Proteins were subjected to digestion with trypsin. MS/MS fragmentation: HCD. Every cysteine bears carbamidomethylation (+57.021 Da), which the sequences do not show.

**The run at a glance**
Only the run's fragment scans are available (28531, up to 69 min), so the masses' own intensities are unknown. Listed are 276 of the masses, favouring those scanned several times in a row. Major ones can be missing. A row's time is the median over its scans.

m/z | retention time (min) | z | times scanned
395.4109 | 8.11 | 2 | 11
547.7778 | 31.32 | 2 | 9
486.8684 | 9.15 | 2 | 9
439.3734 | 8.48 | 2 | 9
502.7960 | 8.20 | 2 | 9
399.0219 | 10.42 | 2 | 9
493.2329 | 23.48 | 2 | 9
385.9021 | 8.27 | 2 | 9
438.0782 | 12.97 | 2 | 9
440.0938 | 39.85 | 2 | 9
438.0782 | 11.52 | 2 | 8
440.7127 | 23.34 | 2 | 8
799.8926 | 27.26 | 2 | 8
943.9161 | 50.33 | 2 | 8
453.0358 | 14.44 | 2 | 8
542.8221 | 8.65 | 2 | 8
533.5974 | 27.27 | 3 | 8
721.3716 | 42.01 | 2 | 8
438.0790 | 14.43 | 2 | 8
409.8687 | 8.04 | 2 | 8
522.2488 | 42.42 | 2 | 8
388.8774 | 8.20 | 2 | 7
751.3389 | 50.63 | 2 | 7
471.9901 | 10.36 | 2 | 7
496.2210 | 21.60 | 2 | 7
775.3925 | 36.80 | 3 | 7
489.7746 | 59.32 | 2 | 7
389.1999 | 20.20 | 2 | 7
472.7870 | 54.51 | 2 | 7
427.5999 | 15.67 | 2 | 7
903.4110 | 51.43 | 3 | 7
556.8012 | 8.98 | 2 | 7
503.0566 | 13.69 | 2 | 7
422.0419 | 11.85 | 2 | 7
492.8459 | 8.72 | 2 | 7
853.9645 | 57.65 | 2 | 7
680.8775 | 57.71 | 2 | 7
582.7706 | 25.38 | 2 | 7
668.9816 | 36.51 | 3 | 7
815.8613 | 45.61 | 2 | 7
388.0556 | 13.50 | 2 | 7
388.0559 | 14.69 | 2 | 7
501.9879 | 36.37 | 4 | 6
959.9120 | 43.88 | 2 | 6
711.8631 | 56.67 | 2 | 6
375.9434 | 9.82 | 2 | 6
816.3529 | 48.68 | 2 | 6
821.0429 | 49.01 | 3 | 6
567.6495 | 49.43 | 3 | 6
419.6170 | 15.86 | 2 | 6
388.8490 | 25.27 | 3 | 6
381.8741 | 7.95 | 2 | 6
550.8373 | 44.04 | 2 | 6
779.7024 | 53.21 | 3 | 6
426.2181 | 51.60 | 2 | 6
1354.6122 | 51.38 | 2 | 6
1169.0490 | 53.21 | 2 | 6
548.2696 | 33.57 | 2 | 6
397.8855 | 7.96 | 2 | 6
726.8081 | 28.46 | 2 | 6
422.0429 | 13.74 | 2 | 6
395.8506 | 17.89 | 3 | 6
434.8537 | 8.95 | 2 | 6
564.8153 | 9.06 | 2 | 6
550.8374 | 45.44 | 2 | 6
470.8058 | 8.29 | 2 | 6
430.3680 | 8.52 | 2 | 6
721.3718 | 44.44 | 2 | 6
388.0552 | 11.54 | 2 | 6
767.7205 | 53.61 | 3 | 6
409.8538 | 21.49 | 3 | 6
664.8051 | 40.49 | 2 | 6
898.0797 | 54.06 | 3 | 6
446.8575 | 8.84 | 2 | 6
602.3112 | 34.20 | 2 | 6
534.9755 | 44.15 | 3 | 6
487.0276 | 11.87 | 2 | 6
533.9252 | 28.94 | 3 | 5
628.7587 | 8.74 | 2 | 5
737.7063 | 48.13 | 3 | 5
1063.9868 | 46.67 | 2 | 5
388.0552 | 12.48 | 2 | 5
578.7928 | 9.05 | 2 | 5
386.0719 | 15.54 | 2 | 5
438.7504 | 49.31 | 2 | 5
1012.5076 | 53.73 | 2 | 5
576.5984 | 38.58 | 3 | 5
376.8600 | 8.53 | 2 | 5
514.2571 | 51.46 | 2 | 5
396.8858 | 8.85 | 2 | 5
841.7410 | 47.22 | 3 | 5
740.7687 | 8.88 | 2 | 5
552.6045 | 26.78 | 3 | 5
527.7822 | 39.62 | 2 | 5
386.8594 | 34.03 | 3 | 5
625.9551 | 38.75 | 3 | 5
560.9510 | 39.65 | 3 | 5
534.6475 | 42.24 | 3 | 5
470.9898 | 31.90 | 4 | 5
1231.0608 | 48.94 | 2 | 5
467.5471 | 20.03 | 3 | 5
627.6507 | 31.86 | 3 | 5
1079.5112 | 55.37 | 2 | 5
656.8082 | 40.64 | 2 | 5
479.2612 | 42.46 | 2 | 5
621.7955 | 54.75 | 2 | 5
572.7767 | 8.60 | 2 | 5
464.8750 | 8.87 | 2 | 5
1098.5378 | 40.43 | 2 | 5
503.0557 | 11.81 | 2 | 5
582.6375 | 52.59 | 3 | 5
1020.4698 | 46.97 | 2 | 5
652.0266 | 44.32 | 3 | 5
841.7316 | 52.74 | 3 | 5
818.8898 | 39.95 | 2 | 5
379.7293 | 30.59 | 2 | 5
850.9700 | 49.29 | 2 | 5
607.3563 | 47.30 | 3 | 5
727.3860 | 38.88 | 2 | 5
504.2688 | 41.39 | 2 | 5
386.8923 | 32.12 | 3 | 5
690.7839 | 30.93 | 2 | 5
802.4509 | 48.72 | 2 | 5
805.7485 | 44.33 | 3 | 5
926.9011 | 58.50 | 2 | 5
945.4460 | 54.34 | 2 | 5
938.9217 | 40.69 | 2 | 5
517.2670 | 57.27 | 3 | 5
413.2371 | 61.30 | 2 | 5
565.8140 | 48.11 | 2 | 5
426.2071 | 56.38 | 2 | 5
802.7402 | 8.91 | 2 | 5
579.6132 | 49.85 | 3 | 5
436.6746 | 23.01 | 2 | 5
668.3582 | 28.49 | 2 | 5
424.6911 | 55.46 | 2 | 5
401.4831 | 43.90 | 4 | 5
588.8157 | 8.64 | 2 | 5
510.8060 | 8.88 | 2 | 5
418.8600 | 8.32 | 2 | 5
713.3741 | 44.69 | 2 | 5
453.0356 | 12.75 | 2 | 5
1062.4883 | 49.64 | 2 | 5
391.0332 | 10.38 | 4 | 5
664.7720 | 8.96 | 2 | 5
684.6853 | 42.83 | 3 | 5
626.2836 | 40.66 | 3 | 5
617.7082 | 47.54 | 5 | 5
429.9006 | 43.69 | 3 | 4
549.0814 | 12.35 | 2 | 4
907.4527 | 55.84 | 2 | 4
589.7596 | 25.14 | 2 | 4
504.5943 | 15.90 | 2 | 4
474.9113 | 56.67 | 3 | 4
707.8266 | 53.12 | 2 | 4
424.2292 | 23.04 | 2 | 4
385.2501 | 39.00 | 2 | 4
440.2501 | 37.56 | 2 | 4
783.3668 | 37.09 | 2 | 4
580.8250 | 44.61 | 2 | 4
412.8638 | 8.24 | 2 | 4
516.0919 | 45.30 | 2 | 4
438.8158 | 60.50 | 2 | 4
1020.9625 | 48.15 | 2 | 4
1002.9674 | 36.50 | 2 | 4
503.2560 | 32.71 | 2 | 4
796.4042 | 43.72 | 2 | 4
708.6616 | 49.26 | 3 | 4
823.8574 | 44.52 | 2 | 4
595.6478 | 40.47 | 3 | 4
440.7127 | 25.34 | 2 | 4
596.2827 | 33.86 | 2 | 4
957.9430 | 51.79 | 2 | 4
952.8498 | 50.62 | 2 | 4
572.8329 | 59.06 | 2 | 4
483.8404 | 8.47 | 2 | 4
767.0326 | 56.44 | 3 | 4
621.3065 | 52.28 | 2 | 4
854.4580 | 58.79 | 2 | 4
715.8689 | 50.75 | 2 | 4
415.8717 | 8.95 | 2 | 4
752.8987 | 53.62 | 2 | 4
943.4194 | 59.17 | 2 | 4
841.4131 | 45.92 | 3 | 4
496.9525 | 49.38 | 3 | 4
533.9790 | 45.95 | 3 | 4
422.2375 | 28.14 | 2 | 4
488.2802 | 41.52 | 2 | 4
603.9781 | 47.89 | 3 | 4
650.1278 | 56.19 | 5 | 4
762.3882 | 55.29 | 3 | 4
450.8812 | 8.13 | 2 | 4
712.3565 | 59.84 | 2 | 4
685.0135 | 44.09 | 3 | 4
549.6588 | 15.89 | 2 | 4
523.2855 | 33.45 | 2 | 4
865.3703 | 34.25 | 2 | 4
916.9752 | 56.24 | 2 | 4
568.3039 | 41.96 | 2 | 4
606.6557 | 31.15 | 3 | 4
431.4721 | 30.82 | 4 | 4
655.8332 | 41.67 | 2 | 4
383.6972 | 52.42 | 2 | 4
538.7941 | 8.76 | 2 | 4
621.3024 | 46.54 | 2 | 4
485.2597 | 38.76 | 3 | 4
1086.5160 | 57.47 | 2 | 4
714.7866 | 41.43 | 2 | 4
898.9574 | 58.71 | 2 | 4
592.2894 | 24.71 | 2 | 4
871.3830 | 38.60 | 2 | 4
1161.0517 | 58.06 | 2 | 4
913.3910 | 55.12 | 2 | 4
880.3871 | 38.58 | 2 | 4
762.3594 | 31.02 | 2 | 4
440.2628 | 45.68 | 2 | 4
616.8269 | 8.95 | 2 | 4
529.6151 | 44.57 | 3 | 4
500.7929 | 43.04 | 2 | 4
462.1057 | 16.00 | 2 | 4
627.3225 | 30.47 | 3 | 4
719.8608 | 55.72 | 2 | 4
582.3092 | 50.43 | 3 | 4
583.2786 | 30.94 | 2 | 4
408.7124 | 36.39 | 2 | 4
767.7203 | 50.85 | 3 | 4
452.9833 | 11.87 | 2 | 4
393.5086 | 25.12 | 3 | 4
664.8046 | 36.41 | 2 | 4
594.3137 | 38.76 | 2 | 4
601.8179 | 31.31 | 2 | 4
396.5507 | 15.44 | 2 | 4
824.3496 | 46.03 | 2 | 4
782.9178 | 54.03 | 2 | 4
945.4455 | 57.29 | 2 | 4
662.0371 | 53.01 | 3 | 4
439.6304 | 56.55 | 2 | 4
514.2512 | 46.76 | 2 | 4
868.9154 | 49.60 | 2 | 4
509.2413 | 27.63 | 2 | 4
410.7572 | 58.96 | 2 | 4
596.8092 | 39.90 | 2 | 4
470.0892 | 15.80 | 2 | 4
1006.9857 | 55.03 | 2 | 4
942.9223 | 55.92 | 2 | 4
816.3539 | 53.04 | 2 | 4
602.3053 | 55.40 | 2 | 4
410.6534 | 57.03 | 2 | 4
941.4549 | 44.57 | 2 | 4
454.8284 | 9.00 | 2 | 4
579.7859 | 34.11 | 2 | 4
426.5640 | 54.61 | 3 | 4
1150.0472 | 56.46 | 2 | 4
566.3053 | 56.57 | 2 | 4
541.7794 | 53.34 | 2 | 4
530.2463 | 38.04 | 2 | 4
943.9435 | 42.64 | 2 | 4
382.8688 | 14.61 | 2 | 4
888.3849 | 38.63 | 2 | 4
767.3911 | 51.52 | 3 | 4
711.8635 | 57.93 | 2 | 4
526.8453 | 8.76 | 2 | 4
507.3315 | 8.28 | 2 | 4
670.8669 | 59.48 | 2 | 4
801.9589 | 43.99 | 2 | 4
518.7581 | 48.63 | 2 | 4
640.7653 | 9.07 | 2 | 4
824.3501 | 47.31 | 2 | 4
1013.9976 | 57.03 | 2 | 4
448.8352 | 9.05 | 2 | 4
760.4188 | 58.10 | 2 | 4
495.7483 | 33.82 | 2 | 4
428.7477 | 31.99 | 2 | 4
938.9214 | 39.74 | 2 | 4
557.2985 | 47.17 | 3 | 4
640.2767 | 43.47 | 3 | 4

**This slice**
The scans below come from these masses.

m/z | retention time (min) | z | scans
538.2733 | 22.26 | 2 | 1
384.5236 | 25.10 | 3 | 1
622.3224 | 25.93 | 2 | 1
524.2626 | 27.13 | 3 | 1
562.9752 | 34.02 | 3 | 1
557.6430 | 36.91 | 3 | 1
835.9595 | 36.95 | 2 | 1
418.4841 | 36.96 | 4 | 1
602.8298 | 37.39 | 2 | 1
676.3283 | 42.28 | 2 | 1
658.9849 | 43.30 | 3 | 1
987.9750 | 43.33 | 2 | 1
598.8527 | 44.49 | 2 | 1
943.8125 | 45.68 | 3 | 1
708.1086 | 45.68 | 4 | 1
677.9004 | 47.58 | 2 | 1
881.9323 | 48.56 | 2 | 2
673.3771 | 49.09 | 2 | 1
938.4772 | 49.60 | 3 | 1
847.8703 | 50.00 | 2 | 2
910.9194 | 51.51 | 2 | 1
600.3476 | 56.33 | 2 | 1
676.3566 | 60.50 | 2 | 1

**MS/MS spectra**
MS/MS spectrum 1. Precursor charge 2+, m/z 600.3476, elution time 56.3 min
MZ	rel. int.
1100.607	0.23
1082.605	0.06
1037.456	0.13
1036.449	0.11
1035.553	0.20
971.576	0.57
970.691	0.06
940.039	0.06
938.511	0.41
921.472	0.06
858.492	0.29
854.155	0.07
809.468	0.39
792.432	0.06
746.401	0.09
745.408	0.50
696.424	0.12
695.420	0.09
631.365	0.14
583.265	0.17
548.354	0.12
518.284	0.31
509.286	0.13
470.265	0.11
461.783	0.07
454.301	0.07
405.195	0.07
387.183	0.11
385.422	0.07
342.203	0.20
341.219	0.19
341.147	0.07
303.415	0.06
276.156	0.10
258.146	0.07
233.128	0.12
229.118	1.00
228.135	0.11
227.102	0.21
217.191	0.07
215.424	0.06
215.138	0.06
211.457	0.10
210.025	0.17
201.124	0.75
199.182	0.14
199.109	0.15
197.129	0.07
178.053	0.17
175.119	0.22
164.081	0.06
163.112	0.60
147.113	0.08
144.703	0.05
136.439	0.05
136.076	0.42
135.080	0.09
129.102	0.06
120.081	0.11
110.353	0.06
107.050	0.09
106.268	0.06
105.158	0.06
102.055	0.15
Fragment assignments: 147.113 y1 +K; 276.156 y2 +E; 405.195 y3 +E; 518.284 y4 +L; 631.365 y5 +L; 745.408 y6 +N; 858.492 y7 +I; 971.576 y8 +L; 229.118 b2 +VE; 342.203 b3 +L; 129.102 y1-H2O; 258.146 y2-H2O; 387.183 y3-H2O; 1082.605 y9-H2O; 201.124 a2; 228.135 internal IN; 341.219 internal LIN; 454.301 internal LINL; 102.055 immonium E
Matches:
1) VELINLLEEK | 99%

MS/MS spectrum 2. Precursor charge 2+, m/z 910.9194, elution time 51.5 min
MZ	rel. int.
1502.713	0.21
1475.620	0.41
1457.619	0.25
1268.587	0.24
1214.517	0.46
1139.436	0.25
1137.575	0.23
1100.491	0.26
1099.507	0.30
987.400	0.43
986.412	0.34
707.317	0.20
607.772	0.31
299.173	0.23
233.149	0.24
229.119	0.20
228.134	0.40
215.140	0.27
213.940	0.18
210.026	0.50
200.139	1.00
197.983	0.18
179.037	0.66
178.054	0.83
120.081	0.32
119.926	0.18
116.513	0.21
Fragment assignments: 233.149 y2 +LT; 228.134 b2 +NI; 299.173 b3 +A; 986.412 b9; 1099.507 b10 +L; 1214.517 b11 +D; 607.772 b11++; 1475.620 b13 +CT; 215.140 y2-H2O; 1457.619 b13-H2O; 200.139 a2; 229.119 internal DL
Matches:
1) NIADGRDEDLDCTLLT | 90%

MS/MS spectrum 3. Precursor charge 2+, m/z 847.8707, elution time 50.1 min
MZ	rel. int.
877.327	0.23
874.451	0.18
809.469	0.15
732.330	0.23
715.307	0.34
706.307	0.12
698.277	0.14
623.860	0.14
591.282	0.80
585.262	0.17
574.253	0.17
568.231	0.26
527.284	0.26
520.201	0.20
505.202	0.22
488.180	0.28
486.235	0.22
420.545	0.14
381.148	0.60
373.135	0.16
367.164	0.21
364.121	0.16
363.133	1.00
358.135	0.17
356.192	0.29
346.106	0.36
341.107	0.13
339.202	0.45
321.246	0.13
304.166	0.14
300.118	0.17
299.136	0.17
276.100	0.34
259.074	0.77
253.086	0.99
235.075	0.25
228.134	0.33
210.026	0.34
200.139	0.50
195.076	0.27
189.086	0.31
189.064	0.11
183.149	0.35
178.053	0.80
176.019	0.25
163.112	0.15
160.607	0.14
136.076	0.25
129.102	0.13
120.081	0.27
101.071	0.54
Fragment assignments: 253.086 y2 +M[Oxidation]S; 381.148 y3 +Q; 591.282 y5 +PI; 706.307 y6 +D; 228.134 b2 +NL; 356.192 b3 +Q; 585.262 b5 +DN; 732.330 b6 +F; 189.086 y2-CH4SO; 235.075 y2-H2O; 363.133 y3-H2O; 364.121 y3-NH3; 527.284 y5-CH4SO; 574.253 y5-NH3; 568.231 b5-NH3; 715.307 b6-NH3; 200.139 a2; 276.100 internal QM[Oxidation]; 339.202 internal PIQ; 358.135 internal QDN; 373.135 internal QED; 486.235 internal PIQM[Oxidation]; 505.202 internal QDNF; 520.201 internal FQED; 101.071 immonium Q; 120.081 immonium F
Matches:
1) NLQDNFQEDPIQM[Oxidation]S | 99%

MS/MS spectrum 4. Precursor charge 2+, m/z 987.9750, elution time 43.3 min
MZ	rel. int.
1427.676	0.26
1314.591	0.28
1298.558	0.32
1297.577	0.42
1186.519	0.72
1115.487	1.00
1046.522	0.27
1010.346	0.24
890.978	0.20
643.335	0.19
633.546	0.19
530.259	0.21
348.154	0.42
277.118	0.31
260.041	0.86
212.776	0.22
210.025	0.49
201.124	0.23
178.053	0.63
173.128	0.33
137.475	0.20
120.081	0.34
Fragment assignments: 1115.487 y9; 1186.519 y10 +A; 1314.591 y11 +Q; 1427.676 y12 +L; 201.124 b2 +TV; 1297.577 y11-NH3; 530.259 b5-H2O; 643.335 b6-H2O; 173.128 a2; 277.118 internal FE; 348.154 internal FEA; 120.081 immonium F
Matches:
1) TVFEALQAPTCHENMVK | 90%

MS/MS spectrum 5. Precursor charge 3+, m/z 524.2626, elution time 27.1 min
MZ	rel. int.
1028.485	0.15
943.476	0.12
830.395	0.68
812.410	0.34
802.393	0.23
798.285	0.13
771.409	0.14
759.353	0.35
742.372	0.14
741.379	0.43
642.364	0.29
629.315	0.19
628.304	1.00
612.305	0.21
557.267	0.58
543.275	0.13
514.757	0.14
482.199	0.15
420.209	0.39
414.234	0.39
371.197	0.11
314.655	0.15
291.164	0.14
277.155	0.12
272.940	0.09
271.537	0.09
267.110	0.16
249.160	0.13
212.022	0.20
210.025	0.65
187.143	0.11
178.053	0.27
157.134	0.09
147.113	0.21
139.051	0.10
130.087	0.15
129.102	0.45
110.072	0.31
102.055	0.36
Fragment assignments: 147.113 y1 +K; 291.164 y3 +GS; 420.209 y4 +E; 557.267 y5 +H; 628.304 y6 +A; 314.655 y6++; 741.379 y7 +I; 371.197 y7++; 1028.485 y10 +SEA; 514.757 y10++; 414.234 b4; 543.275 b5 +E; 759.353 b7 +SE; 830.395 b8 +A; 943.476 b9 +I; 129.102 y1-H2O; 130.087 y1-NH3; 612.305 b6-H2O; 802.393 a8; 267.110 internal HE; 102.055 immonium E; 110.072 immonium H
Matches:
1) KGEVESEAIAHEGSK | 99%

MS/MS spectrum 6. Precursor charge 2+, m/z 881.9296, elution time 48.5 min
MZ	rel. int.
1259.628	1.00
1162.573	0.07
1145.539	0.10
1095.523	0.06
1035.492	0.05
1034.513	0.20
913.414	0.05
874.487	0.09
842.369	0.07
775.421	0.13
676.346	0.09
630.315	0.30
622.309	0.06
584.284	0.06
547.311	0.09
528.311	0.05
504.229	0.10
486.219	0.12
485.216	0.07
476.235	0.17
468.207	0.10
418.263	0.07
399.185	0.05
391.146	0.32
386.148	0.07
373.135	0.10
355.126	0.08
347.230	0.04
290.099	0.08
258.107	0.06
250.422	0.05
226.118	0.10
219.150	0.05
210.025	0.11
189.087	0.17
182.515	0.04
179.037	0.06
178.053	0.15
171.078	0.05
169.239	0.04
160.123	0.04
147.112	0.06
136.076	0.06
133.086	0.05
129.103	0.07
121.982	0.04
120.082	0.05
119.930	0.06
Fragment assignments: none
Matches: unidentified

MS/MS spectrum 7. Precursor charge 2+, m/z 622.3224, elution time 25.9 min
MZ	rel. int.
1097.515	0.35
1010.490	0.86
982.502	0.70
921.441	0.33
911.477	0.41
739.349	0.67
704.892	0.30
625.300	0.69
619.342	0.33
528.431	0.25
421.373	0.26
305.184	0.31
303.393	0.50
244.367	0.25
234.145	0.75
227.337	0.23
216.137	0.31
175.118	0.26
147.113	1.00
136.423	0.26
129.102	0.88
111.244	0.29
Fragment assignments: 147.113 y1 +K; 234.145 y2 +S; 305.184 y3 +A; 619.342 y7; 625.300 b6; 739.349 b8 +GG; 1010.490 b11 +LSA; 1097.515 b12 +S; 129.102 y1-H2O; 216.137 y2-H2O; 921.441 b10-H2O; 982.502 a11
Matches:
1) RAQGPDGGLSASK | 90%

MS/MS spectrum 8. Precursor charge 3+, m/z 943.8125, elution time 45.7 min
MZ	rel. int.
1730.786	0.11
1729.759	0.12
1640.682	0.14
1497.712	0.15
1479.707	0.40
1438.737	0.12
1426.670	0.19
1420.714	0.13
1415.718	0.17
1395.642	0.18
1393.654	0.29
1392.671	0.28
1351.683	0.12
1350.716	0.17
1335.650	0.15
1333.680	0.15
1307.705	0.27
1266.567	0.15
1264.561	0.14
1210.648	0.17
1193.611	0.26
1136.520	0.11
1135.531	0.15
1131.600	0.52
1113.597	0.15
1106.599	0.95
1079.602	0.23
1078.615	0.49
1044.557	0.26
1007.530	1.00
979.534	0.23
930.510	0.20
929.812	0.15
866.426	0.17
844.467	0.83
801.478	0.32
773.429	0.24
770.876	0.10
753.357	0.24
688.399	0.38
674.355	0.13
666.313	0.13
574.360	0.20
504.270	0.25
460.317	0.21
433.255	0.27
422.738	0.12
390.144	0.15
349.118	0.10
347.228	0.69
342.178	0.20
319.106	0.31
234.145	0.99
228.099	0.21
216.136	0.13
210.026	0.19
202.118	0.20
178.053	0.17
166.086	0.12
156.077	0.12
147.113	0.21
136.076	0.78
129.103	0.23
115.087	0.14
Fragment assignments: 147.113 y1 +K; 234.145 y2 +S; 347.228 y3 +I; 460.317 y4 +I; 574.360 y5 +N; 688.399 y6 +N; 801.478 y7 +L; 930.510 y8 +E; 1044.557 y9 +N; 1131.600 y10 +S; 1335.650 y12 +GM[Oxidation]; 1392.671 y13 +G; 1479.707 y14 +S; 433.255 b3 +LYR; 674.355 b6 +PGS; 773.429 b7 +V; 844.467 b8 +A; 422.738 b8++; 1007.530 b9 +Y; 504.270 b9++; 1106.599 b10 +V; 1193.611 b11 +S; 129.103 y1-H2O; 216.136 y2-H2O; 1113.597 y10-H2O; 1415.718 y14-CH4SO; 979.534 a9; 342.178 internal LNN; 349.118 internal M[Oxidation]SN; 136.076 immonium Y
Matches:
1) LYRPGSVAYVSRSGGM[Oxidation]SNELNNIISK picked at isotope +1 | 65%
2) LYRPGSVAYVSRSGGM[Oxidation]SN[Deamidated]ELNNIISK | 25%
The extra dalton could be deamidation or an isotope peak.

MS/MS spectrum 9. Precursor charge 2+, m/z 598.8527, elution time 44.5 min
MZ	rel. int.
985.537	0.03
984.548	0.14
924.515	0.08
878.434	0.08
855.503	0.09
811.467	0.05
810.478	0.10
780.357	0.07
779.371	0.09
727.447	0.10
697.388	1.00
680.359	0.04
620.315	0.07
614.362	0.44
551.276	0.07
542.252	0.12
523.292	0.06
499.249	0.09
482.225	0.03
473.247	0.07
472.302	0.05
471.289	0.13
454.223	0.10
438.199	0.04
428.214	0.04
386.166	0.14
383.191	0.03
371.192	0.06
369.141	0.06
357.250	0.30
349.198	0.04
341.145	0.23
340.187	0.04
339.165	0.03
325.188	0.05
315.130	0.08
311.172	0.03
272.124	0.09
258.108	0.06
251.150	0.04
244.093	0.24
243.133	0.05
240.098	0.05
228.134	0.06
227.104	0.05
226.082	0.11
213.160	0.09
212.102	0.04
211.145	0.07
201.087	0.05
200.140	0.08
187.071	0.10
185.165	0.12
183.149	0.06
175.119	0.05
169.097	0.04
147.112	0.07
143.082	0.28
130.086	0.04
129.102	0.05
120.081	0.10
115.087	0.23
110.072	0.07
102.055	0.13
Fragment assignments: 175.119 y1 +R; 614.362 y6; 727.447 y7 +L; 855.503 y8 +Q; 984.548 y9 +E; 213.160 b2 +VL; 185.165 a2; 102.055 immonium E
Matches:
1) VLEQLPGTLAR | 99%

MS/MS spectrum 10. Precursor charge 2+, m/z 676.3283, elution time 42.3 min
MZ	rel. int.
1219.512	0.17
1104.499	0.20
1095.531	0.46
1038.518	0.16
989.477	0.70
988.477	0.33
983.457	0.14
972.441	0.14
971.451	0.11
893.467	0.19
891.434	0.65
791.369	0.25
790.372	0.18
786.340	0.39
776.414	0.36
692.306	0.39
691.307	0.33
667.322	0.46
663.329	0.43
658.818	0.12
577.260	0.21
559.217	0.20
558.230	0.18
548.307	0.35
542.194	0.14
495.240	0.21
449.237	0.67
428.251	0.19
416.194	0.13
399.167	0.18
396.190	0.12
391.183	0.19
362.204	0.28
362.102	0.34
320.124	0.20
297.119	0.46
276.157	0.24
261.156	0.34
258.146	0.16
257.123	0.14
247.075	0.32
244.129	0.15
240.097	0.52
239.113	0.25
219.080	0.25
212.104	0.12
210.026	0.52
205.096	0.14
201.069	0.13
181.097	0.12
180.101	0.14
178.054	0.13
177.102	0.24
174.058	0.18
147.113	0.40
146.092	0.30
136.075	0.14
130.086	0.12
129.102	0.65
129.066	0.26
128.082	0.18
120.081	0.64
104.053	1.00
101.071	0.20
Fragment assignments: 147.113 y1 +K; 261.156 y2 +N; 362.204 y3 +T; 449.237 y4 +S; 548.307 y5 +V; 663.329 y6 +D; 776.414 y7 +L; 891.434 y8 +D; 1038.518 y9 +F; 1095.531 y10 +G; 257.123 b2 +QQ; 129.102 y1-H2O; 130.086 y1-NH3; 244.129 y2-NH3; 239.113 b2-H2O; 240.097 b2-NH3; 297.119 b3-NH3; 558.230 b5-H2O; 559.217 b5-NH3; 786.340 b7-H2O; 972.441 b9-H2O; 101.071 a1; 667.322 p-H2O++; 177.102 internal GF-CO; 205.096 internal GF; 320.124 internal GFD; 120.081 immonium F
Matches:
1) QQGFDLDVSTNK | 99%
Apparently also in the isolation window: MDDPTVNWDEK/2 at m/z 675.29, with 247.075 b2; 276.157 y2; 362.102 b3; 391.183 y3; 577.260 y4; 691.307 y5; 790.372 y6; 988.477 y8

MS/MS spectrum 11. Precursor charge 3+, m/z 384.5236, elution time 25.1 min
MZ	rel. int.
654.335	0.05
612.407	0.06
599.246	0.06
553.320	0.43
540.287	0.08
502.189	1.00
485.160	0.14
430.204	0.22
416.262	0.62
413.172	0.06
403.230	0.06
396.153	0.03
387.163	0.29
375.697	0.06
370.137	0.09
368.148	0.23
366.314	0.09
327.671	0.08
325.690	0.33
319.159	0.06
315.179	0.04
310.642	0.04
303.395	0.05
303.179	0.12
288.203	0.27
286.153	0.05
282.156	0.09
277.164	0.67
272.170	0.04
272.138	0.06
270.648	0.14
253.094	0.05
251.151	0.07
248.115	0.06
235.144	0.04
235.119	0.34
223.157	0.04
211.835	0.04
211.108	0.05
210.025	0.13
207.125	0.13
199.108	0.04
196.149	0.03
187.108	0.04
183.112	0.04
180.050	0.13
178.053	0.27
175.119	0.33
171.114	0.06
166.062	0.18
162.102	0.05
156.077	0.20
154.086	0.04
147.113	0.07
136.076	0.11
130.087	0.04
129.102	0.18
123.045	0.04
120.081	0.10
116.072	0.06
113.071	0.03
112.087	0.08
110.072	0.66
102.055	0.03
Fragment assignments: 175.119 y1 +R; 303.179 y2 +Q; 416.262 y3 +L; 553.320 y4 +H; 277.164 y4++; 325.690 y5++ +P; 272.138 b2 +RD; 387.163 b3 +D; 502.189 b4 +D; 599.246 b5 +P; 286.153 y2-NH3; 370.137 b3-NH3; 485.160 b4-NH3; 207.125 internal PH-CO; 223.157 internal HL-CO; 235.119 internal PH; 251.151 internal HL; 110.072 immonium H; 112.087 immonium R-NH3
Matches:
1) RDDDPHLQR | 99%

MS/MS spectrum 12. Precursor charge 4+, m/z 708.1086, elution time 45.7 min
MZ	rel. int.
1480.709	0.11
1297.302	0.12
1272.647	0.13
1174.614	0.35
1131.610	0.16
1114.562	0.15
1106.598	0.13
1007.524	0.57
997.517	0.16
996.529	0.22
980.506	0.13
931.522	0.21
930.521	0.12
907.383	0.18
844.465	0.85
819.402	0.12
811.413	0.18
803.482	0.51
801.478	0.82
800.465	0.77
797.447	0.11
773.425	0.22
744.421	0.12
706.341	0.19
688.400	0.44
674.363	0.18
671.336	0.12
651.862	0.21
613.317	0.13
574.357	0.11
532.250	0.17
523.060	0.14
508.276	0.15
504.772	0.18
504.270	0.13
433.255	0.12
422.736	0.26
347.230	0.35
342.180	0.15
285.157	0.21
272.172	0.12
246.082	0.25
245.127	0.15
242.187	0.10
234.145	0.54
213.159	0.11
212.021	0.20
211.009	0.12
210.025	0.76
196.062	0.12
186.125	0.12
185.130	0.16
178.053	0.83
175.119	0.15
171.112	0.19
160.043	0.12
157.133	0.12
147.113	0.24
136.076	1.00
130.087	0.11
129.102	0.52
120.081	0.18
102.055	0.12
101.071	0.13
Fragment assignments: 147.113 y1 +K; 234.145 y2 +S; 347.230 y3 +I; 574.357 y5 +NI; 688.400 y6 +N; 801.478 y7 +L; 930.521 y8 +E; 1480.709 y14; 433.255 b3 +LYR; 674.363 b6 +PGS; 773.425 b7 +V; 844.465 b8 +A; 422.736 b8++; 1007.524 b9 +Y; 504.270 b9++; 1106.598 b10 +V; 129.102 y1-H2O; 130.087 y1-NH3; 1114.562 y10-H2O; 1272.647 y12-CH4SO; 342.180 internal LNN; 102.055 immonium E; 136.076 immonium Y
Matches:
1) LYRPGSVAYVSRSGGM[Oxidation]SN[Deamidated]ELNNIISK | 75%
2) LYRPGSVAYVSRSGGM[Oxidation]SNELNNIISK picked at isotope +1 | 15%
The extra dalton could be deamidation or an isotope peak.

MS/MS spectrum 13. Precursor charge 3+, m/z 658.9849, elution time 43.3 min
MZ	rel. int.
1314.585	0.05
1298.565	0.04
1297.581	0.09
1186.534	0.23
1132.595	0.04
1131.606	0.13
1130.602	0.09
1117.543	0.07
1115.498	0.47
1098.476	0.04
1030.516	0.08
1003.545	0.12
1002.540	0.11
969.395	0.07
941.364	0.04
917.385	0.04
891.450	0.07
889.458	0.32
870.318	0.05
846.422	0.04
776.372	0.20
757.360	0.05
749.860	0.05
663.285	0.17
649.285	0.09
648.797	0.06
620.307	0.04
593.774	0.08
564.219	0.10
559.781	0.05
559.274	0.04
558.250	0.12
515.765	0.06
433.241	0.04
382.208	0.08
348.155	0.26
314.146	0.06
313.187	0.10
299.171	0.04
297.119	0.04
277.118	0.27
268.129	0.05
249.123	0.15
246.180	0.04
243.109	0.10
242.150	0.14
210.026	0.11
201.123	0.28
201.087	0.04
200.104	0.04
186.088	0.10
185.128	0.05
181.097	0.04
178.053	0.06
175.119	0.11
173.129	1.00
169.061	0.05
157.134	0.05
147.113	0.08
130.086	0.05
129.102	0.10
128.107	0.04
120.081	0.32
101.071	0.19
Same neutral mass as scan 4, at another charge and at about the same time. Recurring here: scan 4's b2, y9, y10 and y11.
Fragment assignments: 147.113 y1 +K; 246.180 y2 +V; 620.307 y5 +ENM; 757.360 y6 +H; 917.385 y7 +C; 1115.498 y9 +PT; 558.250 y9++; 1186.534 y10 +A; 593.774 y10++; 1314.585 y11 +Q; 749.860 y13++ +AL; 201.123 b2 +TV; 129.102 y1-H2O; 130.086 y1-NH3; 1098.476 y9-NH3; 648.797 y11-H2O++; 649.285 y11-NH3++; 173.129 a2; 157.134 internal AL-CO; 185.128 internal AL; 200.104 internal QA; 201.087 internal EA; 242.150 internal LQ; 249.123 internal FE-CO; 277.118 internal FE; 313.187 internal ALQ; 348.155 internal FEA; 101.071 immonium Q; 120.081 immonium F
Matches:
1) TVFEALQAPTCHENMVK | 99%

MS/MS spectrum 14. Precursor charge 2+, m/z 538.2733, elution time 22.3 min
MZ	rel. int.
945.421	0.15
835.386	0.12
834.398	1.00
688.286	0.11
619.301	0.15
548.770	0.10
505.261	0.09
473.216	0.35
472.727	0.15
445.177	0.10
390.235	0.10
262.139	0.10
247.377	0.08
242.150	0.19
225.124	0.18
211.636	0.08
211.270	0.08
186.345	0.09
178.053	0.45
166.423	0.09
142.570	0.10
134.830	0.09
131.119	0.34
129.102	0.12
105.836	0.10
Fragment assignments: 262.139 y2 +DK; 390.235 y3 +K; 505.261 y4 +D; 619.301 y5 +N; 834.398 y7 +SQ; 242.150 b2 +IQ; 129.102 y1-H2O; 945.421 y8-NH3; 472.727 y8-H2O++; 473.216 y8-NH3++; 225.124 b2-NH3
Matches:
1) IQSQNDKDK | 99%

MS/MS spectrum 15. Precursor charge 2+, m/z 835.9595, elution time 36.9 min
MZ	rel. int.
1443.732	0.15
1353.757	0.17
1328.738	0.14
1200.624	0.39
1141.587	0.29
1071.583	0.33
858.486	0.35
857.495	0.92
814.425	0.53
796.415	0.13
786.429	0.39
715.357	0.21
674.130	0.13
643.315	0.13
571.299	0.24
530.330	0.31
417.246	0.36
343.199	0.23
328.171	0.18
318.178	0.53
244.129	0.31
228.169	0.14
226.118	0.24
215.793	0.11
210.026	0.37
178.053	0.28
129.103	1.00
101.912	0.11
Fragment assignments: 318.178 y3 +GNK; 417.246 y4 +V; 530.330 y5 +L; 857.495 y8 +PMV; 1071.583 y10 +DV; 1200.624 y11 +E; 1328.738 y12 +K; 1443.732 y13 +D; 786.429 y14++ +K; 228.169 b2 +VK; 343.199 b3 +D; 715.357 b6 +KED; 814.425 b7 +V; 1141.587 b10 +PMV; 571.299 b10++; 1353.757 b12 +LV; 129.103 y1-H2O; 244.129 y2-NH3; 796.415 b7-H2O; 328.171 internal VPM
Matches:
1) VKDKEDVPMVLVGNK | 99%

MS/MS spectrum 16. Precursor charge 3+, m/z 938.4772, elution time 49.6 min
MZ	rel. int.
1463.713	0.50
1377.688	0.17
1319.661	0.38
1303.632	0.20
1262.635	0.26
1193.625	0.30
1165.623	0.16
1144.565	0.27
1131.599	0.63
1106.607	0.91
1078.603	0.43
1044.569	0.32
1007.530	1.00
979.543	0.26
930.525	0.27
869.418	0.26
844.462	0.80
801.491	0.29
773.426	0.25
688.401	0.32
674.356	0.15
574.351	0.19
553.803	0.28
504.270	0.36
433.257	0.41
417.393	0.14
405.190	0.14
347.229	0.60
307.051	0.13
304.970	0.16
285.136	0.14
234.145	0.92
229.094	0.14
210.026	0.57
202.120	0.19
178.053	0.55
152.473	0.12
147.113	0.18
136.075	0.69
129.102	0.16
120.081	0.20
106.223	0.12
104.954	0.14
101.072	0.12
Fragment assignments: 147.113 y1 +K; 234.145 y2 +S; 347.229 y3 +I; 574.351 y5 +NI; 688.401 y6 +N; 801.491 y7 +L; 930.525 y8 +E; 1044.569 y9 +N; 1131.599 y10 +S; 1262.635 y11 +M; 1319.661 y12 +G; 1463.713 y14 +SG; 433.257 b3 +LYR; 674.356 b6 +PGS; 773.426 b7 +V; 844.462 b8 +A; 1007.530 b9 +Y; 504.270 b9++; 1106.607 b10 +V; 553.803 b10++; 1193.625 b11 +S; 129.102 y1-H2O; 1078.603 a10; 229.094 internal NN; 136.075 immonium Y
Matches:
1) LYRPGSVAYVSRSGGMSNELNNIISK picked at isotope +1 | 75%
2) LYRPGSVAYVSRSGGMSN[Deamidated]ELNNIISK | 15%
The extra dalton could be deamidation or an isotope peak.

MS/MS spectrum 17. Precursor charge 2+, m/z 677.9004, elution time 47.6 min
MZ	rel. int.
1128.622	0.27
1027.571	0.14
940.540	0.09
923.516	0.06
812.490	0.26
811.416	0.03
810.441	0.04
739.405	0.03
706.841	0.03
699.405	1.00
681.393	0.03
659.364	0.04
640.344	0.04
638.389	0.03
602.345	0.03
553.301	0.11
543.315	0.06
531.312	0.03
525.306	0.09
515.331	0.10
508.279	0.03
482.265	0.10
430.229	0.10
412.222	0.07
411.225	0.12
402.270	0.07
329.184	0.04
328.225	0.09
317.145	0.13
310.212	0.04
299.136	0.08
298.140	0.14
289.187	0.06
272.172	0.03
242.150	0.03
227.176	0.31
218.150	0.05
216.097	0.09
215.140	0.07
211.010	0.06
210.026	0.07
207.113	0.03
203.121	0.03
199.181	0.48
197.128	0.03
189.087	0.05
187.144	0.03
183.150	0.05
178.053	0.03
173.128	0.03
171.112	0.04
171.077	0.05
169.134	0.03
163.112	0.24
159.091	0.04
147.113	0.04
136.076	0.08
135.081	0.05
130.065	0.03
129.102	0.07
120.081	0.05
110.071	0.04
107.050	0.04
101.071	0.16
Fragment assignments: 147.113 y1 +K; 218.150 y2 +A; 289.187 y3 +A; 402.270 y4 +L; 531.312 y5 +E; 602.345 y6 +A; 699.405 y7 +P; 812.490 y8 +I; 940.540 y9 +Q; 1027.571 y10 +S; 1128.622 y11 +T; 227.176 b2 +LL; 328.225 b3 +T; 543.315 b5 +SQ; 129.102 y1-H2O; 681.393 y7-H2O; 923.516 y9-NH3; 310.212 b3-H2O; 525.306 b5-H2O; 638.389 b6-H2O; 199.181 a2; 171.077 internal TS-H2O; 187.144 internal LT-CO; 189.087 internal TS; 197.128 internal LT-H2O; 215.140 internal LT; 216.097 internal SQ; 242.150 internal QI; 298.140 internal PAE; 299.136 internal TSQ-H2O; 317.145 internal TSQ; 329.184 internal SQI; 411.225 internal IPAE; 430.229 internal LTSQ; 482.265 internal PAELA; 553.301 internal PAELAA; 101.071 immonium Q
Matches:
1) LLTSQIPAELAAK | 99%

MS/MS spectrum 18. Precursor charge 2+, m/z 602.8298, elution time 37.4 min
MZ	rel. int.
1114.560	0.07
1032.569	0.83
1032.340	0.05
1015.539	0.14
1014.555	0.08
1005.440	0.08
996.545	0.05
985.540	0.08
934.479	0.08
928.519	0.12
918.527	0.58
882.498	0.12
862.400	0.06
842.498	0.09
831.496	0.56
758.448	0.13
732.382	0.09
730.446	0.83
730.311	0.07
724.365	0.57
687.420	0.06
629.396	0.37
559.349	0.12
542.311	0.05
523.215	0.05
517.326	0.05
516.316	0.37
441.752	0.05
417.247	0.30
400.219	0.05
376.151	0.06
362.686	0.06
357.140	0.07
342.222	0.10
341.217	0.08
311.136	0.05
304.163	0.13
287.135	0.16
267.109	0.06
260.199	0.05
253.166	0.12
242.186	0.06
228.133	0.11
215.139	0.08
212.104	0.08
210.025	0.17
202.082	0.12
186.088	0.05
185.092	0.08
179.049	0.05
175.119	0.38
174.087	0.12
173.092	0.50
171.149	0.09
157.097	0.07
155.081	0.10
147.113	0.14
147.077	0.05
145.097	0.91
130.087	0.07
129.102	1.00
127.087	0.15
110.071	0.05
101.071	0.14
Fragment assignments: 175.119 y1 +R; 304.163 y2 +E; 417.247 y3 +I; 516.316 y4 +V; 629.396 y5 +L; 730.446 y6 +T; 831.496 y7 +T; 918.527 y8 +S; 1032.569 y9 +N; 173.092 b2 +TA; 287.135 b3 +N; 400.219 y3-NH3; 1014.555 y9-H2O; 1015.539 y9-NH3; 155.081 b2-H2O; 357.140 b4-NH3; 145.097 a2; 174.087 internal NS-CO; 186.088 internal AN; 202.082 internal NS; 215.139 internal TL
Matches:
1) TANSTTLVIER | 99%

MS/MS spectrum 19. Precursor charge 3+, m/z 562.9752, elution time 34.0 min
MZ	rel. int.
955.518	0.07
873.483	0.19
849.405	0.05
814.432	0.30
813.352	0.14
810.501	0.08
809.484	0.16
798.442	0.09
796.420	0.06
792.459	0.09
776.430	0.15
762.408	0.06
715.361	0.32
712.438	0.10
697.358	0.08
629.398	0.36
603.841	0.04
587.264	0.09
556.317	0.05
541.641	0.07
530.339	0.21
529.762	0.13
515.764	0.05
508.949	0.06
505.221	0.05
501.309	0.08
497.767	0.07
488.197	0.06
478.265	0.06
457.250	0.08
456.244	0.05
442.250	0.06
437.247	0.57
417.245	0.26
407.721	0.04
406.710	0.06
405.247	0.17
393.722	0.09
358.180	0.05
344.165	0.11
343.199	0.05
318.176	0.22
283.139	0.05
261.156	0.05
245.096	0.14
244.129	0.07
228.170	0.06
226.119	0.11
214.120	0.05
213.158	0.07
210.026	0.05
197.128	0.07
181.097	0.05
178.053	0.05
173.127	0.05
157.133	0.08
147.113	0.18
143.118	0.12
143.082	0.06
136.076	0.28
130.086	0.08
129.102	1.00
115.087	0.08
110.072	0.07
Against scan 15, the neutral mass is about 16.00 Da heavier. The peaks in common include scan 15's b2, b3, b6, b7, y3 and y4. Shifted by that mass: scan 15's y8 to 873.483.
Fragment assignments: 147.113 y1 +K; 261.156 y2 +N; 318.176 y3 +G; 417.245 y4 +V; 629.398 y6 +VL; 776.430 y7 +M[Oxidation]; 873.483 y8 +P; 437.247 y8++; 228.170 b2 +VK; 343.199 b3 +D; 715.361 b6 +KED; 358.180 b6++; 814.432 b7 +V; 407.721 b7++; 456.244 b8++ +P; 529.762 b9++ +M[Oxidation]; 129.102 y1-H2O; 130.086 y1-NH3; 244.129 y2-NH3; 712.438 y7-CH4SO; 809.484 y8-CH4SO; 405.247 y8-CH4SO++; 955.518 y9-NH3; 478.265 y9-NH3++; 697.358 b6-H2O; 796.420 b7-H2O; 541.641 p-CH4SO+++; 197.128 internal VP; 213.158 internal VL; 245.096 internal PM[Oxidation]; 344.165 internal VPM[Oxidation]; 457.250 internal PM[Oxidation]VL; 488.197 internal DKED; 556.317 internal PM[Oxidation]VLV
Matches:
1) VKDKEDVPM[Oxidation]VLVGNK | 99%

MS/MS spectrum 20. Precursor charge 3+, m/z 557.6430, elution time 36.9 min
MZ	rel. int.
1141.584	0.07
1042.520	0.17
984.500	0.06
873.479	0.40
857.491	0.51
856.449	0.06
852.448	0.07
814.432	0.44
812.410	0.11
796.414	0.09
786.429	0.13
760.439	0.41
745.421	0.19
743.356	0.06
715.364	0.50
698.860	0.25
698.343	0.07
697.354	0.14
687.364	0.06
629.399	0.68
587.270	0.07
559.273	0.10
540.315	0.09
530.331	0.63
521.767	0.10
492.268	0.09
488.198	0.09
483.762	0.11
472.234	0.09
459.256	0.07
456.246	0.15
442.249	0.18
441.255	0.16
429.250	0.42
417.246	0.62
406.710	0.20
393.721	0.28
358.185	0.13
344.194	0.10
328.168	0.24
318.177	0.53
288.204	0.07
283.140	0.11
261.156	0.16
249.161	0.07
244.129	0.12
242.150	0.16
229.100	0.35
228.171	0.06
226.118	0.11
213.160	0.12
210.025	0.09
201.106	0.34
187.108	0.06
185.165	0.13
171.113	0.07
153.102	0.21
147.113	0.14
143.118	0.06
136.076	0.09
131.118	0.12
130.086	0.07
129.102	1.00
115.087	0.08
Same neutral mass as scan 15, in a different charge state and at about the same time. Recurring here: scan 15's b6, b7, b10, y3, y4, y5, y8 and y14++.
Fragment assignments: 147.113 y1 +K; 261.156 y2 +N; 318.177 y3 +G; 417.246 y4 +V; 530.331 y5 +L; 629.399 y6 +V; 760.439 y7 +M; 857.491 y8 +P; 429.250 y8++; 786.429 y14++; 228.171 b2 +VK; 715.364 b6; 358.185 b6++; 814.432 b7 +V; 456.246 b8++ +P; 1042.520 b9 +M; 521.767 b9++; 1141.584 b10 +V; 129.102 y1-H2O; 130.086 y1-NH3; 244.129 y2-NH3; 697.354 b6-H2O; 698.343 b6-NH3; 796.414 b7-H2O; 687.364 a6; 185.165 internal VL-CO; 201.106 internal PM-CO; 213.160 internal VL; 229.100 internal PM; 328.168 internal VPM; 441.255 internal PMVL; 488.198 internal DKED
Matches:
1) VKDKEDVPMVLVGNK | 99%

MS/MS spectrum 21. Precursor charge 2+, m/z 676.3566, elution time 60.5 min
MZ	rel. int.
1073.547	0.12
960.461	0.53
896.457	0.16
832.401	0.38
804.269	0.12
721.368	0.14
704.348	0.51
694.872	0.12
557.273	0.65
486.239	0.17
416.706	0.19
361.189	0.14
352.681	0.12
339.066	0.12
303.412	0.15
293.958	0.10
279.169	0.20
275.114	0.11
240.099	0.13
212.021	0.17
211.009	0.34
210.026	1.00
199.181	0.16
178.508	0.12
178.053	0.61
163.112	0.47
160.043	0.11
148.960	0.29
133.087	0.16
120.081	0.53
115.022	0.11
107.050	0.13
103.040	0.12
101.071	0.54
Fragment assignments: 279.169 y2 +LF; 486.239 b4; 557.273 b5 +A; 704.348 b6 +F; 832.401 b7 +Q; 960.461 b8 +Q; 1073.547 b9 +L; 896.457 b8-CH4SO; 101.071 immonium Q; 120.081 immonium F
Matches:
1) M[Oxidation]PLQAFQQLLF | 99%

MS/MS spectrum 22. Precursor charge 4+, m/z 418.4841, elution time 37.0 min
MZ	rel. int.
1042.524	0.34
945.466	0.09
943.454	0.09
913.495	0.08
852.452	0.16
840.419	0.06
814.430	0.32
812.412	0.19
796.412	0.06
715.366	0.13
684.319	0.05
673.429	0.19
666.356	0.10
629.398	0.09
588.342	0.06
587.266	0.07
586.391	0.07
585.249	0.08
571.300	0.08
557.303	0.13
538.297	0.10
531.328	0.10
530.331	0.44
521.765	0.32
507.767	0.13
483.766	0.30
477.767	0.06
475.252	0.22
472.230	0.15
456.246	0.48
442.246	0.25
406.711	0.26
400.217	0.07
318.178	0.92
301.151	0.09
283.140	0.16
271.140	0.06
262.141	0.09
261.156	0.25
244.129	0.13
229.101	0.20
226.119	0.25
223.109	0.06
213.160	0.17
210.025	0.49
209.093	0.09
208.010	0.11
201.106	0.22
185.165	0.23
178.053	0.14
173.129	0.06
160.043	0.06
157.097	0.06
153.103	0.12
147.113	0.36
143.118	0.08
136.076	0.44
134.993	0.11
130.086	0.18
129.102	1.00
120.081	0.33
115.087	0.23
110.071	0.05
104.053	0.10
The same neutral mass as scan 20, in a different charge state and at about the same time. The peaks in common include scan 20's b8++, b9, b9++, y1, y2, y3, y5 and y6.
Fragment assignments: 147.113 y1 +K; 261.156 y2 +N; 318.178 y3 +G; 530.331 y5 +LV; 629.398 y6 +V; 715.366 b6; 814.430 b7 +V; 456.246 b8++ +P; 1042.524 b9 +M; 521.765 b9++; 571.300 b10++ +V; 129.102 y1-H2O; 130.086 y1-NH3; 244.129 y2-NH3; 301.151 y3-NH3; 400.217 y4-NH3; 271.140 internal VGN; 104.053 immonium M
Matches:
1) VKDKEDVPMVLVGNK | 99%

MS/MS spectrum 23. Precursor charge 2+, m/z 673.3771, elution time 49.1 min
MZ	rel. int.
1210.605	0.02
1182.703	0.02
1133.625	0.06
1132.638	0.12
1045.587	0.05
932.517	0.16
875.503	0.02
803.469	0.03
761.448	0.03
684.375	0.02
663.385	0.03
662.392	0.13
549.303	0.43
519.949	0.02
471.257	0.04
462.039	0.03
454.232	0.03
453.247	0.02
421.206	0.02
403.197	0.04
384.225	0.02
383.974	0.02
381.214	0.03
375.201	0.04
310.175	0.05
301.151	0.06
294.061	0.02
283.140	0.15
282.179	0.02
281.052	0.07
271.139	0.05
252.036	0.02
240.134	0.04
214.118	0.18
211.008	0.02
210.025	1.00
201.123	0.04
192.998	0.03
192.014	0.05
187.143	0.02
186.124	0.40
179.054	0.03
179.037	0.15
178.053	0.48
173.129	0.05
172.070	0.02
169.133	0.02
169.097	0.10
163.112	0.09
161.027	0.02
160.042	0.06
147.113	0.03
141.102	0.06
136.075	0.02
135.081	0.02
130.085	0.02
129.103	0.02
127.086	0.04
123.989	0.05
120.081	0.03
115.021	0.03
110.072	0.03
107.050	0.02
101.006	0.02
Fragment assignments: 147.113 y1 +K; 310.175 y2 +Y; 381.214 y3 +A; 549.303 y5 +PA; 662.392 y6 +I; 761.448 y7 +V; 875.503 y8 +N; 932.517 y9 +G; 1045.587 y10 +L; 1132.638 y11 +S; 214.118 b2 +NV; 301.151 b3 +S; 471.257 b5 +LG; 684.375 b7 +NV; 129.103 y1-H2O; 130.085 y1-NH3; 283.140 b3-H2O; 453.247 b5-H2O; 454.232 b5-NH3; 186.124 a2; 240.134 internal PAA; 271.139 internal GNV; 282.179 internal IPA; 384.225 internal LGNV; 403.197 internal PAAY; 136.075 immonium Y
Matches:
1) NVSLGNVIPAAYK | 99%

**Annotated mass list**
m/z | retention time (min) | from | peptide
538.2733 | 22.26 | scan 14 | IQSQNDKDK
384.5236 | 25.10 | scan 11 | RDDDPHLQR
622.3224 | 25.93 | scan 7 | RAQGPDGGLSASK
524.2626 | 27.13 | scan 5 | KGEVESEAIAHEGSK
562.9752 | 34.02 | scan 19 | VKDKEDVPM[Oxidation]VLVGNK
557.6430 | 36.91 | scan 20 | VKDKEDVPMVLVGNK
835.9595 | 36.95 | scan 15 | VKDKEDVPMVLVGNK
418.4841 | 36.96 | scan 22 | VKDKEDVPMVLVGNK
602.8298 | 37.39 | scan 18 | TANSTTLVIER
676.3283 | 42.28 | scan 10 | QQGFDLDVSTNK
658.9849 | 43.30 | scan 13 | TVFEALQAPTCHENMVK
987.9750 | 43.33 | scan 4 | TVFEALQAPTCHENMVK
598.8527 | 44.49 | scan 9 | VLEQLPGTLAR
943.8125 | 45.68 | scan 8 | LYRPGSVAYVSRSGGM[Oxidation]SNELNNIISK picked at isotope +1 (uncertain)
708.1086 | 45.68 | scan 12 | LYRPGSVAYVSRSGGM[Oxidation]SN[Deamidated]ELNNIISK (uncertain)
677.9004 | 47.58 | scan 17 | LLTSQIPAELAAK
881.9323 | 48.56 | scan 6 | unknown
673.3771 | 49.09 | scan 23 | NVSLGNVIPAAYK
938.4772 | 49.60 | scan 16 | LYRPGSVAYVSRSGGMSNELNNIISK picked at isotope +1 (uncertain)
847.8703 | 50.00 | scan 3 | NLQDNFQEDPIQM[Oxidation]S
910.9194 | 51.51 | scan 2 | NIADGRDEDLDCTLLT
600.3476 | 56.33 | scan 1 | VELINLLEEK
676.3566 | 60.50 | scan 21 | M[Oxidation]PLQAFQQLLF